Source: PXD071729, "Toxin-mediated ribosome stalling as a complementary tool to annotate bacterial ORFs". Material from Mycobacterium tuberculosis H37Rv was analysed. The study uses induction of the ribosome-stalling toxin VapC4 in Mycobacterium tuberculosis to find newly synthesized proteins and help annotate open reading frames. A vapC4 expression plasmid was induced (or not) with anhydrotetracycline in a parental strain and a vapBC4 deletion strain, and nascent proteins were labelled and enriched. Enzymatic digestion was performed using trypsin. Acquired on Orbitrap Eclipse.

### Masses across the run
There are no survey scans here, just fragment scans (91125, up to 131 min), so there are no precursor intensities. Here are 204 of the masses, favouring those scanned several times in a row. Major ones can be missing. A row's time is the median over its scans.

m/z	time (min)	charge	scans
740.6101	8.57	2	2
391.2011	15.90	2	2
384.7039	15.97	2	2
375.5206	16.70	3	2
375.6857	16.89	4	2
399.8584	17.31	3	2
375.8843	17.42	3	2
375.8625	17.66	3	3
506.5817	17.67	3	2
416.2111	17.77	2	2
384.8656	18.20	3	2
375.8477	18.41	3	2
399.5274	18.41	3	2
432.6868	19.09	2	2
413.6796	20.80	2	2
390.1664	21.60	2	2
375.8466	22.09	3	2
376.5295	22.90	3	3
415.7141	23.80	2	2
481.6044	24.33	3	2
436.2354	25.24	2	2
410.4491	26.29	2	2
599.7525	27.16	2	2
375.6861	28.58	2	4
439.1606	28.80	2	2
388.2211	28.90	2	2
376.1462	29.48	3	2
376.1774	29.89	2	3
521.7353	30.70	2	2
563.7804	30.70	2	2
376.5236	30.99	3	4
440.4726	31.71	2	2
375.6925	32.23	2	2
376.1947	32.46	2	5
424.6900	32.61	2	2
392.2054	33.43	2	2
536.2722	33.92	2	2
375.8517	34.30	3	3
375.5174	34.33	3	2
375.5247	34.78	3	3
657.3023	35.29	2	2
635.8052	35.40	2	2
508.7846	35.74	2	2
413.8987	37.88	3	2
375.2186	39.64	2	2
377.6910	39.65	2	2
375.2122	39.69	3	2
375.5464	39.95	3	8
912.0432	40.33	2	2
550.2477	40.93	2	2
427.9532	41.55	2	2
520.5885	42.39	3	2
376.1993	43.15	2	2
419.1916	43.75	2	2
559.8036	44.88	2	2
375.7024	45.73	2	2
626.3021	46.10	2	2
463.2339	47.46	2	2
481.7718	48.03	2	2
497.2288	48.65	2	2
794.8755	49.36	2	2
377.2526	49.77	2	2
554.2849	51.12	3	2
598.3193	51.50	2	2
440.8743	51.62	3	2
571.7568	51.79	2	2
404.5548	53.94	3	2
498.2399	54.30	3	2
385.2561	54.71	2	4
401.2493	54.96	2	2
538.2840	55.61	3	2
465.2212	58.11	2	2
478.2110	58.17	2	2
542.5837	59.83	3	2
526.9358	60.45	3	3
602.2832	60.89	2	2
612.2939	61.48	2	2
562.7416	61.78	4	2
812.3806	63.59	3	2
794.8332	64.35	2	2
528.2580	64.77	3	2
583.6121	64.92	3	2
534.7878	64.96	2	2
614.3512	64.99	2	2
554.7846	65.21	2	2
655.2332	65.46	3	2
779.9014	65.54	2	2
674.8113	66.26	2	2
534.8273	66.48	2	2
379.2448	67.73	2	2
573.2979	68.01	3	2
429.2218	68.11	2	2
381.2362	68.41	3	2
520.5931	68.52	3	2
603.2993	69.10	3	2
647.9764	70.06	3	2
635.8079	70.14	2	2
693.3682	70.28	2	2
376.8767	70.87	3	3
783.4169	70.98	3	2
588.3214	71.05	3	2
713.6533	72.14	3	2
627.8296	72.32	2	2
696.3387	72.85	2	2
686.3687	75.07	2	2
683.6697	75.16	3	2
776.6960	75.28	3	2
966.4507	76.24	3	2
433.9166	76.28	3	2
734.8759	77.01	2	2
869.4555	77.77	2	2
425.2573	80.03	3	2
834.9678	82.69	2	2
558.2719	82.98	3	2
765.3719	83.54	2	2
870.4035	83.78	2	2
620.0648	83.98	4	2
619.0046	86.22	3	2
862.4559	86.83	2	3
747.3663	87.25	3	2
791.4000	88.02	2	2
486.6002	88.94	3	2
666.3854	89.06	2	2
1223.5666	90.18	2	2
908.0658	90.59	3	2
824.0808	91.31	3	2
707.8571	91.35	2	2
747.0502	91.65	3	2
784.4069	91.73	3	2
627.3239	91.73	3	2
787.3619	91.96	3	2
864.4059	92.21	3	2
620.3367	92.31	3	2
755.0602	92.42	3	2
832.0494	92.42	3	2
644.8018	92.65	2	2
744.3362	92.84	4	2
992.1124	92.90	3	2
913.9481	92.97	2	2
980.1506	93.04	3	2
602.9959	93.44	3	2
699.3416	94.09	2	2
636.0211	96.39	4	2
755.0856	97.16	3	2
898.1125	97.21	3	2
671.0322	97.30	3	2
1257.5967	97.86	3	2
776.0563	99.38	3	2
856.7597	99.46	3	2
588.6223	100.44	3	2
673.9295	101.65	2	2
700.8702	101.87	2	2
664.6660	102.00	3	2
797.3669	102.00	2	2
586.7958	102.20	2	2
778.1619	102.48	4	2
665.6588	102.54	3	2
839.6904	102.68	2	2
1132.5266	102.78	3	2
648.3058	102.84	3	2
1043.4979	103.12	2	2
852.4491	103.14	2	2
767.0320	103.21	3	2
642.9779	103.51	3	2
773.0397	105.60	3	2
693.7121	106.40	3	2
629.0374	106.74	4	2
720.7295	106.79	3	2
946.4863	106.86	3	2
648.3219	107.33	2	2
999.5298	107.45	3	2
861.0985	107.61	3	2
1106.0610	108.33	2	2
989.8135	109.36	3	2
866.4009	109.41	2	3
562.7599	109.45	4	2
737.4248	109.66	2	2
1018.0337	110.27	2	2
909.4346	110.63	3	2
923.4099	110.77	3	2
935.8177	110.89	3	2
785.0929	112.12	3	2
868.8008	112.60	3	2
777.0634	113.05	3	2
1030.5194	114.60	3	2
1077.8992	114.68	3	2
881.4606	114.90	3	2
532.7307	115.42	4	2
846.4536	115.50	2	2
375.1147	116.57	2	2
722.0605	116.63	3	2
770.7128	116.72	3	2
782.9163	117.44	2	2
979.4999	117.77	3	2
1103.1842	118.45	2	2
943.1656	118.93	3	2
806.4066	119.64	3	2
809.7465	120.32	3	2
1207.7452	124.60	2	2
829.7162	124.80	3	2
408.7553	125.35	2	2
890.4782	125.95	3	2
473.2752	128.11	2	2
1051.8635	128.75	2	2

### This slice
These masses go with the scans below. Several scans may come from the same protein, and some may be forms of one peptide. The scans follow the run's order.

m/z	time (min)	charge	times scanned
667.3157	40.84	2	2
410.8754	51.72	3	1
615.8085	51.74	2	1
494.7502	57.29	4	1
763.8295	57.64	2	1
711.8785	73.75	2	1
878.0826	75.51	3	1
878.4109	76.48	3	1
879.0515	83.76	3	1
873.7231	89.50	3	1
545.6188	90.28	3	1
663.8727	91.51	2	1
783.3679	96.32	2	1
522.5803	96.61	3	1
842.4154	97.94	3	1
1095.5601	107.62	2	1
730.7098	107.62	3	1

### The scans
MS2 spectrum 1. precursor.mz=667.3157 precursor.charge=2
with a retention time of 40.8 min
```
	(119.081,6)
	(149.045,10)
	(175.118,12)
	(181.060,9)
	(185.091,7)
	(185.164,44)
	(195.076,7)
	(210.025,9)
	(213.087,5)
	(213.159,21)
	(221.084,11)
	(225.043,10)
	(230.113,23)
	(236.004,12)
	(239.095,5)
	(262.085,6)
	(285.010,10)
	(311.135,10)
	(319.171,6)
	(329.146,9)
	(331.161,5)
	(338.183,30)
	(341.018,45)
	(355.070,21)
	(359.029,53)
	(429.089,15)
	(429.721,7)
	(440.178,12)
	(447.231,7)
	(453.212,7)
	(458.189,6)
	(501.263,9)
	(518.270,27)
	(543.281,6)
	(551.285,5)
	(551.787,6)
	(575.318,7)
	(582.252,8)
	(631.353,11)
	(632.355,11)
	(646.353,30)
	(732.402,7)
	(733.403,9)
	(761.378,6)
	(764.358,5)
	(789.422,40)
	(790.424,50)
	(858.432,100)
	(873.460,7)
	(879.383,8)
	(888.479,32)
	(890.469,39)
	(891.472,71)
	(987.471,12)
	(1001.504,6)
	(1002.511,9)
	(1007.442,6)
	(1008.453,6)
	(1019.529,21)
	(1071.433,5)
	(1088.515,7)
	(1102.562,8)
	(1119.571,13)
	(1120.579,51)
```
Best match: SGTTEPDAGLTER
Chance of being right: 0.99
Other possibilities: none found
Source protein: 4-aminobutyrate aminotransferase (gabT, P9WQ79)
Explained peaks:
ion	m/z
y8	858.432
y6	646.353
y1	175.118
y9	987.471
b4-H2O	329.146
y4-NH3	501.263
y8(2+)	429.721
y10	1088.515
y5	575.318
b5-H2O	458.189
y7	761.378
Probable second peptide in the scan: VITQTGTIAQSGR [z=2] - b2 213.159, y3 319.171, y4 447.231, y5 518.270, y6 631.353, y7 732.402, y8 789.422, y9 890.469, y11 1119.571

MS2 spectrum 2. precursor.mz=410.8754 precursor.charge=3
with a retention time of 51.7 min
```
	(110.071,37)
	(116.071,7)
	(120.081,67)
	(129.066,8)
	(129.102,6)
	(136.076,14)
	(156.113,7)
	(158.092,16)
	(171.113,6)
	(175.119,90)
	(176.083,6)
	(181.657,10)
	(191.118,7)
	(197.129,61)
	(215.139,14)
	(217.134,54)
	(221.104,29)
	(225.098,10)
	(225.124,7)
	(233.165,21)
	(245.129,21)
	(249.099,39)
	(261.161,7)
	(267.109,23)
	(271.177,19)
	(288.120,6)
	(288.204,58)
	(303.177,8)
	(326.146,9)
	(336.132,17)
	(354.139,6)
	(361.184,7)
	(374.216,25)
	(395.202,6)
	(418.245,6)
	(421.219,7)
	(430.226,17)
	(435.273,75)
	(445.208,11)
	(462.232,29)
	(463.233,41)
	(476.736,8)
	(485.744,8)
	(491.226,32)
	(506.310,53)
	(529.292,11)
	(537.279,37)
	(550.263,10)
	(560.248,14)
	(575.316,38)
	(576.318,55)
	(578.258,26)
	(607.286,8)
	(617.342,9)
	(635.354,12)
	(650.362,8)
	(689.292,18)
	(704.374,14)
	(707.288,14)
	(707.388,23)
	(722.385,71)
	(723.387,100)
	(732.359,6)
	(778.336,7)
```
Best match: ELEHSEAFIR
Chance of being right: 0.99
Other possibilities: none found
Source protein: 2-oxoglutarate oxidoreductase subunit KorA (korA, O53182)
Explained peaks:
ion	m/z
y1	175.119
y3	435.273
y6	722.385
F immonium	120.081
y2	288.204
y4	506.310
int. EH-H2O	249.099
H immonium	110.071
b4-H2O	491.226
b5-H2O	578.258
int. EH	267.109
int. FI-CO	233.165
y2-NH3	271.177
int. EHS-H2O	336.132
y7(2+)	430.226
y1-NH3	158.092
y6-H2O	704.374
a2	215.139
y5	635.354
int. HS	225.098
y5-H2O	617.342
y8-H2O(2+)	485.744
y7-H2O(2+)	421.219
int. FI	261.161
b7-H2O	778.336
b2-H2O	225.124
int. SEA	288.120
int. EHS	354.139
y3-NH3	418.245

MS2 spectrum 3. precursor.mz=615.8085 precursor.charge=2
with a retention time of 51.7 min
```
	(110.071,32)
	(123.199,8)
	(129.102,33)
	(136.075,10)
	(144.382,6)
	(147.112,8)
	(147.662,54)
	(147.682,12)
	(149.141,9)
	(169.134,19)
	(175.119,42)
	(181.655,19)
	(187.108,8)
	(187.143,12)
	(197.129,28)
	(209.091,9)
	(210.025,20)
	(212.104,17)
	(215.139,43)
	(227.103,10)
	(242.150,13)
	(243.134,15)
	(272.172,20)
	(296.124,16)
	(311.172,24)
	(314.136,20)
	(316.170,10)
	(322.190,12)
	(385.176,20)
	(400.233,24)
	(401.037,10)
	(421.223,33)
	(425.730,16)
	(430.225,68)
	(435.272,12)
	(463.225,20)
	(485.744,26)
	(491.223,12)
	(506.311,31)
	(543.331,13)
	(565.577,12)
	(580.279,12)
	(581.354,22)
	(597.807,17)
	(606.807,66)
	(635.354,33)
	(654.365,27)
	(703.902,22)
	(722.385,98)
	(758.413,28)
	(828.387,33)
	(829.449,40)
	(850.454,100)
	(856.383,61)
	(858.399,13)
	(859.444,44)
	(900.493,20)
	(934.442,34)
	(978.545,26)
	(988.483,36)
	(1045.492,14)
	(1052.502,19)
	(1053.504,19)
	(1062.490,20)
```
The same neutral mass as scan 2, at another charge and at about the same time. Shared peaks include that scan's y1, y3, y4, y5, y6 and y7(2+).
Best match: ELEHSEAFIR
Chance of being right: 0.99
Other possibilities: none found
Source protein: 2-oxoglutarate oxidoreductase subunit KorA (korA, O53182)
Explained peaks:
ion	m/z
y6	722.385
y7(2+)	430.225
precursor-H2O(2+)	606.807
y7	859.444
a2	215.139
y1	175.119
y8	988.483
y7-H2O(2+)	421.223
y5	635.354
H immonium	110.071
y4	506.311
y8-H2O(2+)	485.744
b2	243.134
b4-H2O	491.223
y3	435.272
Probable second peptide in the scan: RPPDSSSEPVVGATVKPGDHVAVR [z=4] - y5 581.354, y8 850.454, b8 856.383, y9 978.545, b10 1052.502

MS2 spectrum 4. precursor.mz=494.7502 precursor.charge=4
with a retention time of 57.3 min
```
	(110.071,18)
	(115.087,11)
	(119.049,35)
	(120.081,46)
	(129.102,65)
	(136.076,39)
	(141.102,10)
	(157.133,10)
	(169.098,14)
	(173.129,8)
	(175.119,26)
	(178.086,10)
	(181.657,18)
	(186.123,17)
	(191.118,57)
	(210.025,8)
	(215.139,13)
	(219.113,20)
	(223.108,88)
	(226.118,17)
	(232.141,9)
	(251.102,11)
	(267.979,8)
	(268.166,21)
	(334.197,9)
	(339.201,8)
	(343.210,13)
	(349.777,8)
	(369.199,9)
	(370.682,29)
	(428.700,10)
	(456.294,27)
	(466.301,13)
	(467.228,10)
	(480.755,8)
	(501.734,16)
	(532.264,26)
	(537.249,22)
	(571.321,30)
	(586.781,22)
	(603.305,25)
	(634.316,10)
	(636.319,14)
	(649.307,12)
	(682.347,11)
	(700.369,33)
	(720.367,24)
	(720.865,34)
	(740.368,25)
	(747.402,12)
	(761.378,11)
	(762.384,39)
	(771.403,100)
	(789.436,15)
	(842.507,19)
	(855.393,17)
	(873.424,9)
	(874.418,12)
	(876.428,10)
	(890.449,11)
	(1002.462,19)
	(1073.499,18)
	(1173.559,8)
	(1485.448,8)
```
Best match: SYTGKPAVVAFDHAYHGR
Chance of being right: 0.99
Other possibilities: none found
Source protein: 4-aminobutyrate aminotransferase (gabT, P9WQ79)
Explained peaks:
ion	m/z
a2	223.108
F immonium	120.081
Y immonium	136.076
y13(2+) iso1	720.865
y6(2+)	370.682
y4	532.264
y1	175.119
y5	603.305
y6	740.368
y13(2+)	720.367
y10(2+)	586.781
y9(2+)	537.249
int. PAV	268.166
y8	1002.462
H immonium	110.071
y9	1073.499
y7	855.393
y8(2+)	501.734
y11(2+)	636.319
b2	251.102
b6	634.316
y3	369.199
y2	232.141
Probable second peptide in the scan: AFAEDLPAR [z=2] - b2 219.113, y3 343.210, y4 456.294, y5 571.321, y6 700.369, y7 771.403

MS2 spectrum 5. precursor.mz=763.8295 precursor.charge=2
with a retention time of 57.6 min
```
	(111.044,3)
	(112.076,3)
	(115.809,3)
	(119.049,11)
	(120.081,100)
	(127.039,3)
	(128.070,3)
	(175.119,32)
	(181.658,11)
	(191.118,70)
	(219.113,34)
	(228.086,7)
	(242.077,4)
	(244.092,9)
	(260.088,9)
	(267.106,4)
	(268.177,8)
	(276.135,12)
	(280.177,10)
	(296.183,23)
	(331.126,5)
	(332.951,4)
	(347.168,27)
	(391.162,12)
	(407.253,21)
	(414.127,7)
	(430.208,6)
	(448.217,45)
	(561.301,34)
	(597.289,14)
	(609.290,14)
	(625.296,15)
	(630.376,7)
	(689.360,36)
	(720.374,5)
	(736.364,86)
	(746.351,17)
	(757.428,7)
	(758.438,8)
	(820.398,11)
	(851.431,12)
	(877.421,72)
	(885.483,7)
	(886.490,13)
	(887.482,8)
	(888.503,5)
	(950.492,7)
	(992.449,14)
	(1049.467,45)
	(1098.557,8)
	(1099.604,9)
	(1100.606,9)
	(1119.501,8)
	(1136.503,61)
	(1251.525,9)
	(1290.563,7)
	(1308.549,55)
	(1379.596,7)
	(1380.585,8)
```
Best match: FAGDSGDGMQLTGDR
Chance of being right: 0.99
Other possibilities: none found
Source protein: 2-oxoglutarate oxidoreductase subunit KorA (korA, O53182)
Explained peaks:
ion	m/z
F immonium	120.081
y8	877.421
a2	191.118
y11	1136.503
y13	1308.549
y4	448.217
y10	1049.467
y6	689.360
b2	219.113
y5	561.301
y1	175.119
y3	347.168
y9	992.449
b4	391.162
b3	276.135
y7	820.398
int. GDS	260.088
int. AGD	244.092
y12	1251.525
y14	1379.596
y4-H2O	430.208
int. AGDS	331.126
int. GDS-H2O	242.077

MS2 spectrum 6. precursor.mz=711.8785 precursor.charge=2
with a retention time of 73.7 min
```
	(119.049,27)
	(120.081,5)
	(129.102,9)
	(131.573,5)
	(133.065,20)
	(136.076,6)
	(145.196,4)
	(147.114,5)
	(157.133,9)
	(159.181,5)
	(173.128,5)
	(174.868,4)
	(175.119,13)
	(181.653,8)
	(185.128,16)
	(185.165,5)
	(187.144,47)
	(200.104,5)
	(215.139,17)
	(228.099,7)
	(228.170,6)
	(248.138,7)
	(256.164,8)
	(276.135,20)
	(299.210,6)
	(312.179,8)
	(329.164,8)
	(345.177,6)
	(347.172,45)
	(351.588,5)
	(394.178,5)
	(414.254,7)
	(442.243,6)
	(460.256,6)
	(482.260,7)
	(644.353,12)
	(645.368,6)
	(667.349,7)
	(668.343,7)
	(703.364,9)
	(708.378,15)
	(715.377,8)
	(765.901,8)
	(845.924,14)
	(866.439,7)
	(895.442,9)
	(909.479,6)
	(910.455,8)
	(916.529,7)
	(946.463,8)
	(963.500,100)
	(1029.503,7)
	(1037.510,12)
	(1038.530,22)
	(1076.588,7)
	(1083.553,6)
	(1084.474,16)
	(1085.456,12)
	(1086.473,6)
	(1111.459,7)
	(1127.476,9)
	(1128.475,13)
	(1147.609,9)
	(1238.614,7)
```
Best match: QFAIPGTPGLEHR
Chance of being right: 0.99
Other possibilities: none found
Source protein: 2-oxoglutarate oxidoreductase subunit KorA (korA, O53182)
Explained peaks:
ion	m/z
y9	963.500
b3	347.172
b2	276.135
y6	708.378
y1	175.119
precursor-NH3(2+)	703.364
b3-H2O	329.164
b7	715.377
y2	312.179
a2	248.138
y10	1076.588
b4-H2O	442.243
b4	460.256
F immonium	120.081

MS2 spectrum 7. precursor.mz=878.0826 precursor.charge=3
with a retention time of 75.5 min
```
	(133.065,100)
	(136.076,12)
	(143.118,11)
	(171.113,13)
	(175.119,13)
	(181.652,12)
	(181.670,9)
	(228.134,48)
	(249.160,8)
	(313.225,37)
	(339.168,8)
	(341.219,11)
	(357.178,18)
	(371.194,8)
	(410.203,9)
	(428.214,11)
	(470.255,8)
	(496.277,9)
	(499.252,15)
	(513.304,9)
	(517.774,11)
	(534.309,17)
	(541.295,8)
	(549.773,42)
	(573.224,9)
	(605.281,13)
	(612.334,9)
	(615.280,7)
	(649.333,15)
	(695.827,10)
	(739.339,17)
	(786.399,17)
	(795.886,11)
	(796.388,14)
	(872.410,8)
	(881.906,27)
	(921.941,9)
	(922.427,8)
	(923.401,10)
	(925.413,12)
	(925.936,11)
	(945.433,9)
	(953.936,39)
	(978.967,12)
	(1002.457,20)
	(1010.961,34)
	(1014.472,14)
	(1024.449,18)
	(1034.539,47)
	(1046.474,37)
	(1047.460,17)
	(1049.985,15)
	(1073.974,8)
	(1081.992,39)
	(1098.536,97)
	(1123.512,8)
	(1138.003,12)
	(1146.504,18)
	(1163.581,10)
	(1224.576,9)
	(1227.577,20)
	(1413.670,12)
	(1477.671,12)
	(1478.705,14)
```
Best match: IGGLEAANGSGDISYEPTNHDLM[Oxidation]VR
Chance of being right: 0.99
Other possibilities: none found
Source protein: 2-oxoglutarate oxidoreductase subunit KorA (korA, O53182)
Explained peaks:
ion	m/z
y9	1098.536
b3	228.134
y9-CH4SO	1034.539
y9(2+)	549.773
y17(2+)	953.936
y20(2+)	1081.992
a4	313.225
y19(2+)	1046.474
y18(2+)	1010.961
y15(2+)	881.906
y10	1227.577
int. GGLE	357.178
y21(2+)	1146.504
y4	534.309
y12(2+)	739.339
y6	786.399
y5	649.333
y19-CH4SO(2+)	1014.472
y13(2+) iso1	796.388
y1	175.119
b2	171.113
y10-H2O(2+)	605.281
y12	1477.671
y12-CH4SO	1413.670
y21-NH3(2+)	1138.003
Y immonium	136.076
y16(2+)	925.413
y13(2+)	795.886
a2	143.118
b4	341.219
y9-CH4SO(2+)	517.774
y11(2+)	695.827
y10-CH4SO	1163.581
b14-H2O	1224.576
y17-NH3(2+)	945.433
b7	612.334
y17-CH4SO(2+)	921.941
a6	513.304
b6	541.295
int. GLEA	371.194
precursor-NH3(3+)	872.410
b5	470.255

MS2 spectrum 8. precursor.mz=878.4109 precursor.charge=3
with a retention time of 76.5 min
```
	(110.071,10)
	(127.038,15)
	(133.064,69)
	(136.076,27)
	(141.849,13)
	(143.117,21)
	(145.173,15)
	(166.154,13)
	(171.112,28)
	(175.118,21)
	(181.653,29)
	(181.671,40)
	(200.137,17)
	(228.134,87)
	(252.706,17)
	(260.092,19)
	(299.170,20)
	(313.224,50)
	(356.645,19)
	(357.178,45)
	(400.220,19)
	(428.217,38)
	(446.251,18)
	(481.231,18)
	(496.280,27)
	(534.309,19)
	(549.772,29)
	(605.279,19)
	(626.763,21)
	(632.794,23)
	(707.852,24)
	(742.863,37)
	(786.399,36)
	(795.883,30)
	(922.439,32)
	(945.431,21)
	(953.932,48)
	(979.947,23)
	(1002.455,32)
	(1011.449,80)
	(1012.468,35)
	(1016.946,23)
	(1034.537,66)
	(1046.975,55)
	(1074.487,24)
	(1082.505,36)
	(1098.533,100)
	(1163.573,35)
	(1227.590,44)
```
Relative to scan 7, the neutral mass is about 0.98 Da heavier. The peaks in common include scan 7's y1, y4, y6, y9, y9(2+), y10, y13(2+) and y17(2+). Moved by the same mass, divided by the ion's charge: that scan's y18(2+) to 1011.449, y19(2+) to 1046.975, y20(2+) to 1082.505.
Best match: IGGLEAAN[Deamidated]GSGDISYEPTNHDLM[Oxidation]VR
Chance of being right: 0.98
Other possibilities: none found
Source protein: 2-oxoglutarate oxidoreductase subunit KorA (korA, O53182)
Explained peaks:
ion	m/z
y9	1098.533
b3	228.134
y18(2+)	1011.449
y9-CH4SO	1034.537
y19(2+)	1046.975
y17(2+)	953.932
int. GGLE	357.178
y10	1227.590
y20(2+)	1082.505
y6	786.399
y18-H2O(2+)	1002.455
y13(2+)	795.883
y9(2+)	549.772
b2	171.112
Y immonium	136.076
a2	143.117
y17-NH3(2+)	945.431
y1	175.118
y10-H2O(2+)	605.279
y4	534.309
a3	200.137
H immonium	110.071

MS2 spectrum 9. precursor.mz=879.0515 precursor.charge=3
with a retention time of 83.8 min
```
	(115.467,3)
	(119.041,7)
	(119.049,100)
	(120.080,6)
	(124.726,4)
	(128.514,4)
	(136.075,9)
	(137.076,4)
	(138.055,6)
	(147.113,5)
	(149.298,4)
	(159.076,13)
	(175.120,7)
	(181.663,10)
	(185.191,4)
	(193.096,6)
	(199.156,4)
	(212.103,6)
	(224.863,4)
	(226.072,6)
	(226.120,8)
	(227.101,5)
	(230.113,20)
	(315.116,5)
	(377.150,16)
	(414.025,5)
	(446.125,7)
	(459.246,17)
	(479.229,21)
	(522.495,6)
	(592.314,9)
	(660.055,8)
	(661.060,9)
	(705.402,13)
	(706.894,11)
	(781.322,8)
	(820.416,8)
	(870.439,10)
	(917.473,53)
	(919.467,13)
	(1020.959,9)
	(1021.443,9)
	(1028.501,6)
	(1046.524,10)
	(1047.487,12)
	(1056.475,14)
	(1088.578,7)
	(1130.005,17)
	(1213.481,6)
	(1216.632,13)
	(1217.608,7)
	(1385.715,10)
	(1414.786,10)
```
Best match: TGAM[Oxidation]FAC[Carbamidomethyl]EHEGPDGLEPDLIC[Carbamidomethyl]TAK
Chance of being right: 0.99
Other possibilities: none found
Source protein: 4-aminobutyrate aminotransferase (gabT, P9WQ79)
Explained peaks:
ion	m/z
y8	917.473
y4	479.229
b3	230.113
y20(2+)	1130.005
y8(2+)	459.246
b4	377.150
y19(2+)	1056.475
y11	1216.632
b2	159.076
y6	705.402
y19-H2O(2+)	1047.487
y9	1046.524
y18(2+)	1020.959
y5	592.314
y7	820.416
y9-H2O	1028.501
F immonium	120.080
b3-H2O	212.103
y1	147.113

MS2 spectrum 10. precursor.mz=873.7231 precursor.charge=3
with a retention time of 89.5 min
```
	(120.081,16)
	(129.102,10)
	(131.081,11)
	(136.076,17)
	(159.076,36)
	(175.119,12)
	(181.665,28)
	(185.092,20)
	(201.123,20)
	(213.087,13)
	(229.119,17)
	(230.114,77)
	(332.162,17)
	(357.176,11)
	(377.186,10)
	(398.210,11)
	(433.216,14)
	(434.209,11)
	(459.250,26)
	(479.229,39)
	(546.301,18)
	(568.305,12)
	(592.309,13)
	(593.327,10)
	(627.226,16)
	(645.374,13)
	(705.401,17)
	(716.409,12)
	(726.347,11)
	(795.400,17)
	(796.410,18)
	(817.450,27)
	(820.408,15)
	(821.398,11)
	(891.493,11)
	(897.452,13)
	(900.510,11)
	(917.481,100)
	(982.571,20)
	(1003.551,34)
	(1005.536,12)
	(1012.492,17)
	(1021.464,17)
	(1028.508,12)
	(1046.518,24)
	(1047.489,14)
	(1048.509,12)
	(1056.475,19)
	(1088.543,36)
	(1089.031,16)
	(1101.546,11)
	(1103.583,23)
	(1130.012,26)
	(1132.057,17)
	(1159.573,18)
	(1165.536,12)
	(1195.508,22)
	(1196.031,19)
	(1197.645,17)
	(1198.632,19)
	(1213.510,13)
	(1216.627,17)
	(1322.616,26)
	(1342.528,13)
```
Compared with scan 9, the neutral mass is about 15.99 Da lighter. The peaks in common include that scan's y6, y7, y8, y8(2+), y9, y11, y19(2+) and y20(2+).
Best match: TGAMFAC[Carbamidomethyl]EHEGPDGLEPDLIC[Carbamidomethyl]TAK
Chance of being right: 0.90
Other possibilities: none found
Source protein: 4-aminobutyrate aminotransferase (gabT, P9WQ79)
Explained peaks:
ion	m/z
y8	917.481
b3	230.114
y4	479.229
b2	159.076
y20(2+)	1130.012
y8(2+)	459.250
y9	1046.518
y21(2+)	1195.508
y2-NH3	201.123
int. PD-CO	185.092
y11-H2O	1198.632
y19(2+)	1056.475
int. DL	229.119
y11	1216.627
y6	705.401
F immonium	120.081
y7	820.408
int. PD	213.087
y5	592.309
y9-H2O	1028.508
a2	131.081
y1-H2O	129.102

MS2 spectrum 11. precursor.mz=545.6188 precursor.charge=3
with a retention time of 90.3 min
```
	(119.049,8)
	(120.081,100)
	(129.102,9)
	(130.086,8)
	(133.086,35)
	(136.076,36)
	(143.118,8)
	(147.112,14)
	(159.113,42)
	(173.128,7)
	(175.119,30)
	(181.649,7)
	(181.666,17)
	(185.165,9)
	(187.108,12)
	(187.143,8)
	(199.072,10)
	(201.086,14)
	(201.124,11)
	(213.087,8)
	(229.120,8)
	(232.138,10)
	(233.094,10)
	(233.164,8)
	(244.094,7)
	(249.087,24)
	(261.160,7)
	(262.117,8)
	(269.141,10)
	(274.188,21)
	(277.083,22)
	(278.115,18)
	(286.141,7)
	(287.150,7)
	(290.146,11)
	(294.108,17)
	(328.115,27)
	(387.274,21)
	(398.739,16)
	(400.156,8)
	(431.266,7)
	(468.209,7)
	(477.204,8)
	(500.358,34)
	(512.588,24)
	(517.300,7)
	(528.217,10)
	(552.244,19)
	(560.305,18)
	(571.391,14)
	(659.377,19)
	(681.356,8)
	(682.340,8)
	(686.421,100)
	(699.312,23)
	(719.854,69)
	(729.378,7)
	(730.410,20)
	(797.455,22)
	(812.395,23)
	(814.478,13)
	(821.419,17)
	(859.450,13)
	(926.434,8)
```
Best match: SVLFNSGAEAVENAVK
Chance of being right: 0.99
Other possibilities: none found
Source protein: 4-aminobutyrate aminotransferase (gabT, P9WQ79)
Explained peaks:
ion	m/z
F immonium	120.081
y3(2+)	159.113
y7	730.410
y6	659.377
y5	560.305
y1	147.112
y8	859.450
b2	187.108
y1-H2O	129.102
y1-NH3	130.086
y4	431.266

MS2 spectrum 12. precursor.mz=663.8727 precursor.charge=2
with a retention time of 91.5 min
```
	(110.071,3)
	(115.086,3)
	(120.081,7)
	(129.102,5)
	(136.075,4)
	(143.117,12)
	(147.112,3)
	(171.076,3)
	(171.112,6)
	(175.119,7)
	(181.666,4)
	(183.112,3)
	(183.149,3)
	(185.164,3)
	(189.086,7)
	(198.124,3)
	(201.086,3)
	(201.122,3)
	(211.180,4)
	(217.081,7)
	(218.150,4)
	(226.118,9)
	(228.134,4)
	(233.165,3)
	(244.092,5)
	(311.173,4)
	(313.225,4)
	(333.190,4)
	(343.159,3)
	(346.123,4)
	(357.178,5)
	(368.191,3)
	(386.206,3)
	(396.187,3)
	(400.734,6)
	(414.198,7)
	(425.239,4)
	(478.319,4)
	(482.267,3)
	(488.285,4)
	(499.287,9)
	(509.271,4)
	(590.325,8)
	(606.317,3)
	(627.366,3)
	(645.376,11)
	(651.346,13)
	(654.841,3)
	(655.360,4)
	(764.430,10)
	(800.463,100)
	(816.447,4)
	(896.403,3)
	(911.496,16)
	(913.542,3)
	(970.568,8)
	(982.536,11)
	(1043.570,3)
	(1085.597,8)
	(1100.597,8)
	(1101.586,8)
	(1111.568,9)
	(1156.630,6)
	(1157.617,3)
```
Best match: GIADGLPLSAVTGR
Chance of being right: 0.99
Other possibilities: none found
Source protein: 4-aminobutyrate aminotransferase (gabT, P9WQ79)
Explained peaks:
ion	m/z
y8	800.463
a2	143.117
y11	1085.597
y6	590.325
y10	970.568
y1	175.119
b5	414.198
b2	171.112
y12	1156.630
y8(2+)	400.734
b4	357.178
int. ADG	244.092
precursor-NH3(2+)	655.360
b6-H2O	509.271
y3	333.190
int. LS-H2O	183.112
a5	386.206
b5-H2O	396.187
int. LS	201.122
y9	913.542
Probable second peptide in the scan: SEEAFIYEAIR [z=2] - b2 217.081, b3 346.123, y4 488.285, y5 651.346, y6 764.430, y7 911.496, y8 982.536

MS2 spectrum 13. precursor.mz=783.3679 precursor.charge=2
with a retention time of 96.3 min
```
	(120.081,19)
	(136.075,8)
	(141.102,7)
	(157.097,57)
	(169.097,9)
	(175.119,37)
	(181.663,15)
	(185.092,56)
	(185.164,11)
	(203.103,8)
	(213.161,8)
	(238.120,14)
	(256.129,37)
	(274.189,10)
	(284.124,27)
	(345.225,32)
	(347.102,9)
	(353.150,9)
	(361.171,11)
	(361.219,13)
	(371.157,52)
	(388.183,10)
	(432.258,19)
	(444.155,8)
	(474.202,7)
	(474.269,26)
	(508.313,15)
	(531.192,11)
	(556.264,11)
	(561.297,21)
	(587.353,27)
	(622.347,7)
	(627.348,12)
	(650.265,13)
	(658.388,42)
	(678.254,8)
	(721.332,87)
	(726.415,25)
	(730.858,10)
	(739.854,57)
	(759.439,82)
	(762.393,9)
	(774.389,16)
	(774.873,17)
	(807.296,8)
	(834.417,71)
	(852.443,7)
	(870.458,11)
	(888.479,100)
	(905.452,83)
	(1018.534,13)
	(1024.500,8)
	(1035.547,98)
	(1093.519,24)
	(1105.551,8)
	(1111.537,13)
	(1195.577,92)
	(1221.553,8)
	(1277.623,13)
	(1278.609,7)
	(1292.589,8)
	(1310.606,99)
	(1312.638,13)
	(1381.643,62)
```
Best match: SPADC[Carbamidomethyl]FETALEAVR
Chance of being right: 0.99
Other possibilities: none found
Source protein: 2-oxoglutarate oxidoreductase subunit KorA (korA, O53182)
Explained peaks:
ion	m/z
y8	888.479
y11	1310.606
y9	1035.547
y10	1195.577
y7	759.439
y12	1381.643
a2	157.097
y13(2+)	739.854
b2	185.092
b4	371.157
y6	658.388
b3	256.129
y1	175.119
y3	345.225
int. PAD	284.124
y5	587.353
y4	474.269
F immonium	120.081
b3-H2O	238.120
a6	650.265
b5	531.192
y8-H2O	870.458
y2	274.189
int. ADC[Carbamidomethyl]	347.102
int. PA	169.097
b4-H2O	353.150
y11-H2O	1292.589
int. PADC[Carbamidomethyl]	444.155
b6	678.254
b7	807.296
int. PA-CO	141.102
Probable second peptide in the scan: FAPPTLVNTEGDSLAIC[Carbamidomethyl]EASVR [z=3] - y3 361.219, y4 432.258, y5 561.297, b6 627.348, y6 721.332, b7 726.415, y7 834.417, y8 905.452, y9 1018.534, y12 1277.623

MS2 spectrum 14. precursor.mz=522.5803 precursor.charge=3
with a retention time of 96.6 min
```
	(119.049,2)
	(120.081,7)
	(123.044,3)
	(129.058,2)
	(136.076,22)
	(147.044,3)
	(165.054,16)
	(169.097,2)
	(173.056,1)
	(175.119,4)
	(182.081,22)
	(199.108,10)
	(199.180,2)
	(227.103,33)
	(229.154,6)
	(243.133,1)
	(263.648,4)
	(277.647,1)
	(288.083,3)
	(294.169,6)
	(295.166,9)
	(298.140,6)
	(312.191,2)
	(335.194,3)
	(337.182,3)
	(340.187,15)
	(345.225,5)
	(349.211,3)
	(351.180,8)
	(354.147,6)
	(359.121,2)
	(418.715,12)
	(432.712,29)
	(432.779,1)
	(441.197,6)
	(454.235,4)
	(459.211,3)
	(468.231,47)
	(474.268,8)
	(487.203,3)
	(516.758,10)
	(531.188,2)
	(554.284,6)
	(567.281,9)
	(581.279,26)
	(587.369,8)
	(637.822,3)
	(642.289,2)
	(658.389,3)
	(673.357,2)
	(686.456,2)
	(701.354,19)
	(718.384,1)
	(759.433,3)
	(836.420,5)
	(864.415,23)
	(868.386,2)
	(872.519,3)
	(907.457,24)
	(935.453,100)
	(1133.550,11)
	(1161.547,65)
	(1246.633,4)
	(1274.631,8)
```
The same neutral mass as scan 13, in a different charge state and at about the same time. The peaks in common include that scan's b5, y1, y3, y4, y6 and y7.
Best match: SPADC[Carbamidomethyl]FETALEAVR
Chance of being right: 0.90
Other possibilities: none found
Source protein: 2-oxoglutarate oxidoreductase subunit KorA (korA, O53182)
Explained peaks:
ion	m/z
y4	474.268
F immonium	120.081
y3	345.225
y1	175.119
y6	658.389
y7	759.433
b5	531.188

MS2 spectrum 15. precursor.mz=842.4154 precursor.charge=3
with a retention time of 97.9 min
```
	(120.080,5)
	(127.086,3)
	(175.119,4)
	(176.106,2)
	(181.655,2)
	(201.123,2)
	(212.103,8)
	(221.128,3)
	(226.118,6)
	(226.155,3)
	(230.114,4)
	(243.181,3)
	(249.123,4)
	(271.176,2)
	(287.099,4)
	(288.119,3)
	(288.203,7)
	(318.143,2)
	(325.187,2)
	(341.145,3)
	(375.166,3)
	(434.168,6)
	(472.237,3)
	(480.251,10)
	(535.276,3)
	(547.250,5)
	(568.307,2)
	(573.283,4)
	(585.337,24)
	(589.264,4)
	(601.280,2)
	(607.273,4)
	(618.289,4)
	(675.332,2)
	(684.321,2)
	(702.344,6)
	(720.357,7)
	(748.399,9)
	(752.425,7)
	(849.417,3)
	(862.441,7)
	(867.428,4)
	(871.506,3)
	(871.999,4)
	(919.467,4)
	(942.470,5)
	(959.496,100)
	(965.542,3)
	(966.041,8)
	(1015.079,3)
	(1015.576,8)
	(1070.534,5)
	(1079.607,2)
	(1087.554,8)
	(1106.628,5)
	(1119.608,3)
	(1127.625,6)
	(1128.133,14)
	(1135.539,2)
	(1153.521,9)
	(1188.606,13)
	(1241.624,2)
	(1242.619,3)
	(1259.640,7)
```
Best match: FTSEAALFGNDLATQPNYPAEIR
Chance of being right: 0.99
Other possibilities: none found
Source protein: 2-oxoglutarate oxidoreductase subunit KorA (korA, O53182)
Explained peaks:
ion	m/z
y8	959.496
y5	585.337
y10	1188.606
y8(2+)	480.251
y6	748.399
b11	1153.521
int. PN	212.103
y9	1087.554
y11	1259.640
y2	288.203
y7	862.441
b7	720.357
int. FGND	434.168
b7-H2O	702.344
int. QP	226.118
F immonium	120.080
y9-NH3	1070.534
y8-NH3	942.470
b6	607.273
int. TQ	230.114
b6-H2O	589.264
y1	175.119
int. GND	287.099
b2	249.123
b8	867.428
y9-H2O(2+)	535.276
int. SEA	288.119
a2	221.128
b8-H2O	849.417
y11-NH3	1242.619
int. PNY	375.166
y2-NH3	271.176
y5-NH3	568.307
b3-H2O	318.143
y11-H2O	1241.624

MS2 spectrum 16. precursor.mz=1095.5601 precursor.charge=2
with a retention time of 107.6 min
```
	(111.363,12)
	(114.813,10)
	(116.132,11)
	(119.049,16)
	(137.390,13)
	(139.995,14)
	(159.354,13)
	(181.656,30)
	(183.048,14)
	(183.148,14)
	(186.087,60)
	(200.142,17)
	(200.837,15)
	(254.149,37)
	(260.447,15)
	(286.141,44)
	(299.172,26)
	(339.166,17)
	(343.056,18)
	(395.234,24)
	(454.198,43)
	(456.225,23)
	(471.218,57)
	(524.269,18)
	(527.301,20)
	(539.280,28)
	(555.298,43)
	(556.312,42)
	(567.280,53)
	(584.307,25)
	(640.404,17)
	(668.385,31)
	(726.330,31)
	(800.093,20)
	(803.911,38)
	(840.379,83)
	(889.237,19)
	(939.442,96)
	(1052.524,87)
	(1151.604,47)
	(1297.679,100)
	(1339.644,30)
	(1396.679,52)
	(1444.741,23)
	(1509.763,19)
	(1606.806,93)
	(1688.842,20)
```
Best match: ANIGDLPLGGMVIVNSDEFTK
Chance of being right: 0.99
Other possibilities: none found
Source protein: 2-oxoglutarate oxidoreductase subunit KorA (korA, O53182)
Explained peaks:
ion	m/z
y8	939.442
y15	1606.806
y9	1052.524
y7	840.379
b2	186.087
b5	471.218
b6-NH3	567.280
y13	1396.679
y10	1151.604
int. IGD	286.141
int. PLGGMV	555.298
b5-NH3	454.198
a6	556.312
y15(2+)	803.911
y6	726.330
y12	1339.644
b3	299.172
b6	584.307
y3	395.234
int. PLGGM	456.225
y14	1509.763
y4	524.269
b4-NH3	339.166

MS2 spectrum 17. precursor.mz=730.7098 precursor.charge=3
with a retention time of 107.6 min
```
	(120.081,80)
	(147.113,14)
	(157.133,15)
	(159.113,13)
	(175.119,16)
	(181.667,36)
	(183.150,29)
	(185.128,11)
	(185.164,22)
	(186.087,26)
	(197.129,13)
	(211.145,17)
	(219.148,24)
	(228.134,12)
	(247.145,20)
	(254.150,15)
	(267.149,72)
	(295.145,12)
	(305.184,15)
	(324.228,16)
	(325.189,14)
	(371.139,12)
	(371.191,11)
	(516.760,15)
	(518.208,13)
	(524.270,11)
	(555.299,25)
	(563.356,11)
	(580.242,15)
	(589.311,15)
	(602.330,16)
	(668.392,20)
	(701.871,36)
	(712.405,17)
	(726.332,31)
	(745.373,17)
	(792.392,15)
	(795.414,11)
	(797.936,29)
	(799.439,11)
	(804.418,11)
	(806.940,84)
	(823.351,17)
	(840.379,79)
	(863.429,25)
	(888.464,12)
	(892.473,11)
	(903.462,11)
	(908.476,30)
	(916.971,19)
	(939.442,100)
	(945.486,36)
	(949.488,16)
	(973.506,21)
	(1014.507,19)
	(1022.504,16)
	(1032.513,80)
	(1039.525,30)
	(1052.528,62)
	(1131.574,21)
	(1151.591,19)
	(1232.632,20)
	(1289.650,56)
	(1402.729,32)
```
The same neutral mass as scan 16, at another charge and at about the same time. Recurring here: that scan's b2, y4, y6, y7, y8, y9 and y10.
Best match: ANIGDLPLGGMVIVNSDEFTK
Chance of being right: 0.90
Other possibilities: none found
Source protein: 2-oxoglutarate oxidoreductase subunit KorA (korA, O53182)
Explained peaks:
ion	m/z
y8	939.442
F immonium	120.081
y7	840.379
y9	1052.528
y6	726.332
b11	1039.525
b10	908.476
b2	186.087
int. PLGGMV	555.299
y10	1151.591
y7-NH3	823.351
int. LPL	324.228
b11-NH3	1022.504
int. PLGG	325.189
y1	147.113
int. LGG	228.134
y4	524.270
Probable second peptide in the scan: FFNGNPILGTVSGGLEHFTGK [z=3] - b2 295.145, y3 305.184, y5 589.311, y8 888.464, y9 945.486, y10 1032.513, y11 1131.574, y12 1232.632, y13 1289.650, y14 1402.729

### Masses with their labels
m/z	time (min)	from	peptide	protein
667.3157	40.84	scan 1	SGTTEPDAGLTER	gabT
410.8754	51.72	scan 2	ELEHSEAFIR	korA
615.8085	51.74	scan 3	ELEHSEAFIR	korA
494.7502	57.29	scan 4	SYTGKPAVVAFDHAYHGR	gabT
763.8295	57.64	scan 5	FAGDSGDGMQLTGDR	korA
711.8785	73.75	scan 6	QFAIPGTPGLEHR	korA
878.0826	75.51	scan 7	IGGLEAANGSGDISYEPTNHDLM[Oxidation]VR	korA
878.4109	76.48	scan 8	IGGLEAAN[Deamidated]GSGDISYEPTNHDLM[Oxidation]VR	korA
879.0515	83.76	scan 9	TGAM[Oxidation]FAC[Carbamidomethyl]EHEGPDGLEPDLIC[Carbamidomethyl]TAK	gabT
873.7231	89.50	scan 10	TGAMFAC[Carbamidomethyl]EHEGPDGLEPDLIC[Carbamidomethyl]TAK	gabT
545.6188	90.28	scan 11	SVLFNSGAEAVENAVK	gabT
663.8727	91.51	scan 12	GIADGLPLSAVTGR	gabT
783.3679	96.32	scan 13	SPADC[Carbamidomethyl]FETALEAVR	korA
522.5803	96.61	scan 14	SPADC[Carbamidomethyl]FETALEAVR	korA
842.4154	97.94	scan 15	FTSEAALFGNDLATQPNYPAEIR	korA
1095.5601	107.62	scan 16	ANIGDLPLGGMVIVNSDEFTK	korA
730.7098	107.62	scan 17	ANIGDLPLGGMVIVNSDEFTK	korA

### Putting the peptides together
- Scans 1, 4, 9, 10, 11 and 12: 5 peptides of 4-aminobutyrate aminotransferase (gabT, P9WQ79). These scans cover residues 120-135, 139-156, 271-308 and 388-400 of its 449 residues.
- Scans 2, 3, 5, 6, 7, 8, 13, 14, 15, 16 and 17: 7 peptides of 2-oxoglutarate oxidoreductase subunit KorA (korA, O53182). These scans cover residues 33-70, 111-131, 196-205, 394-407 and 466-503 of its 653 residues.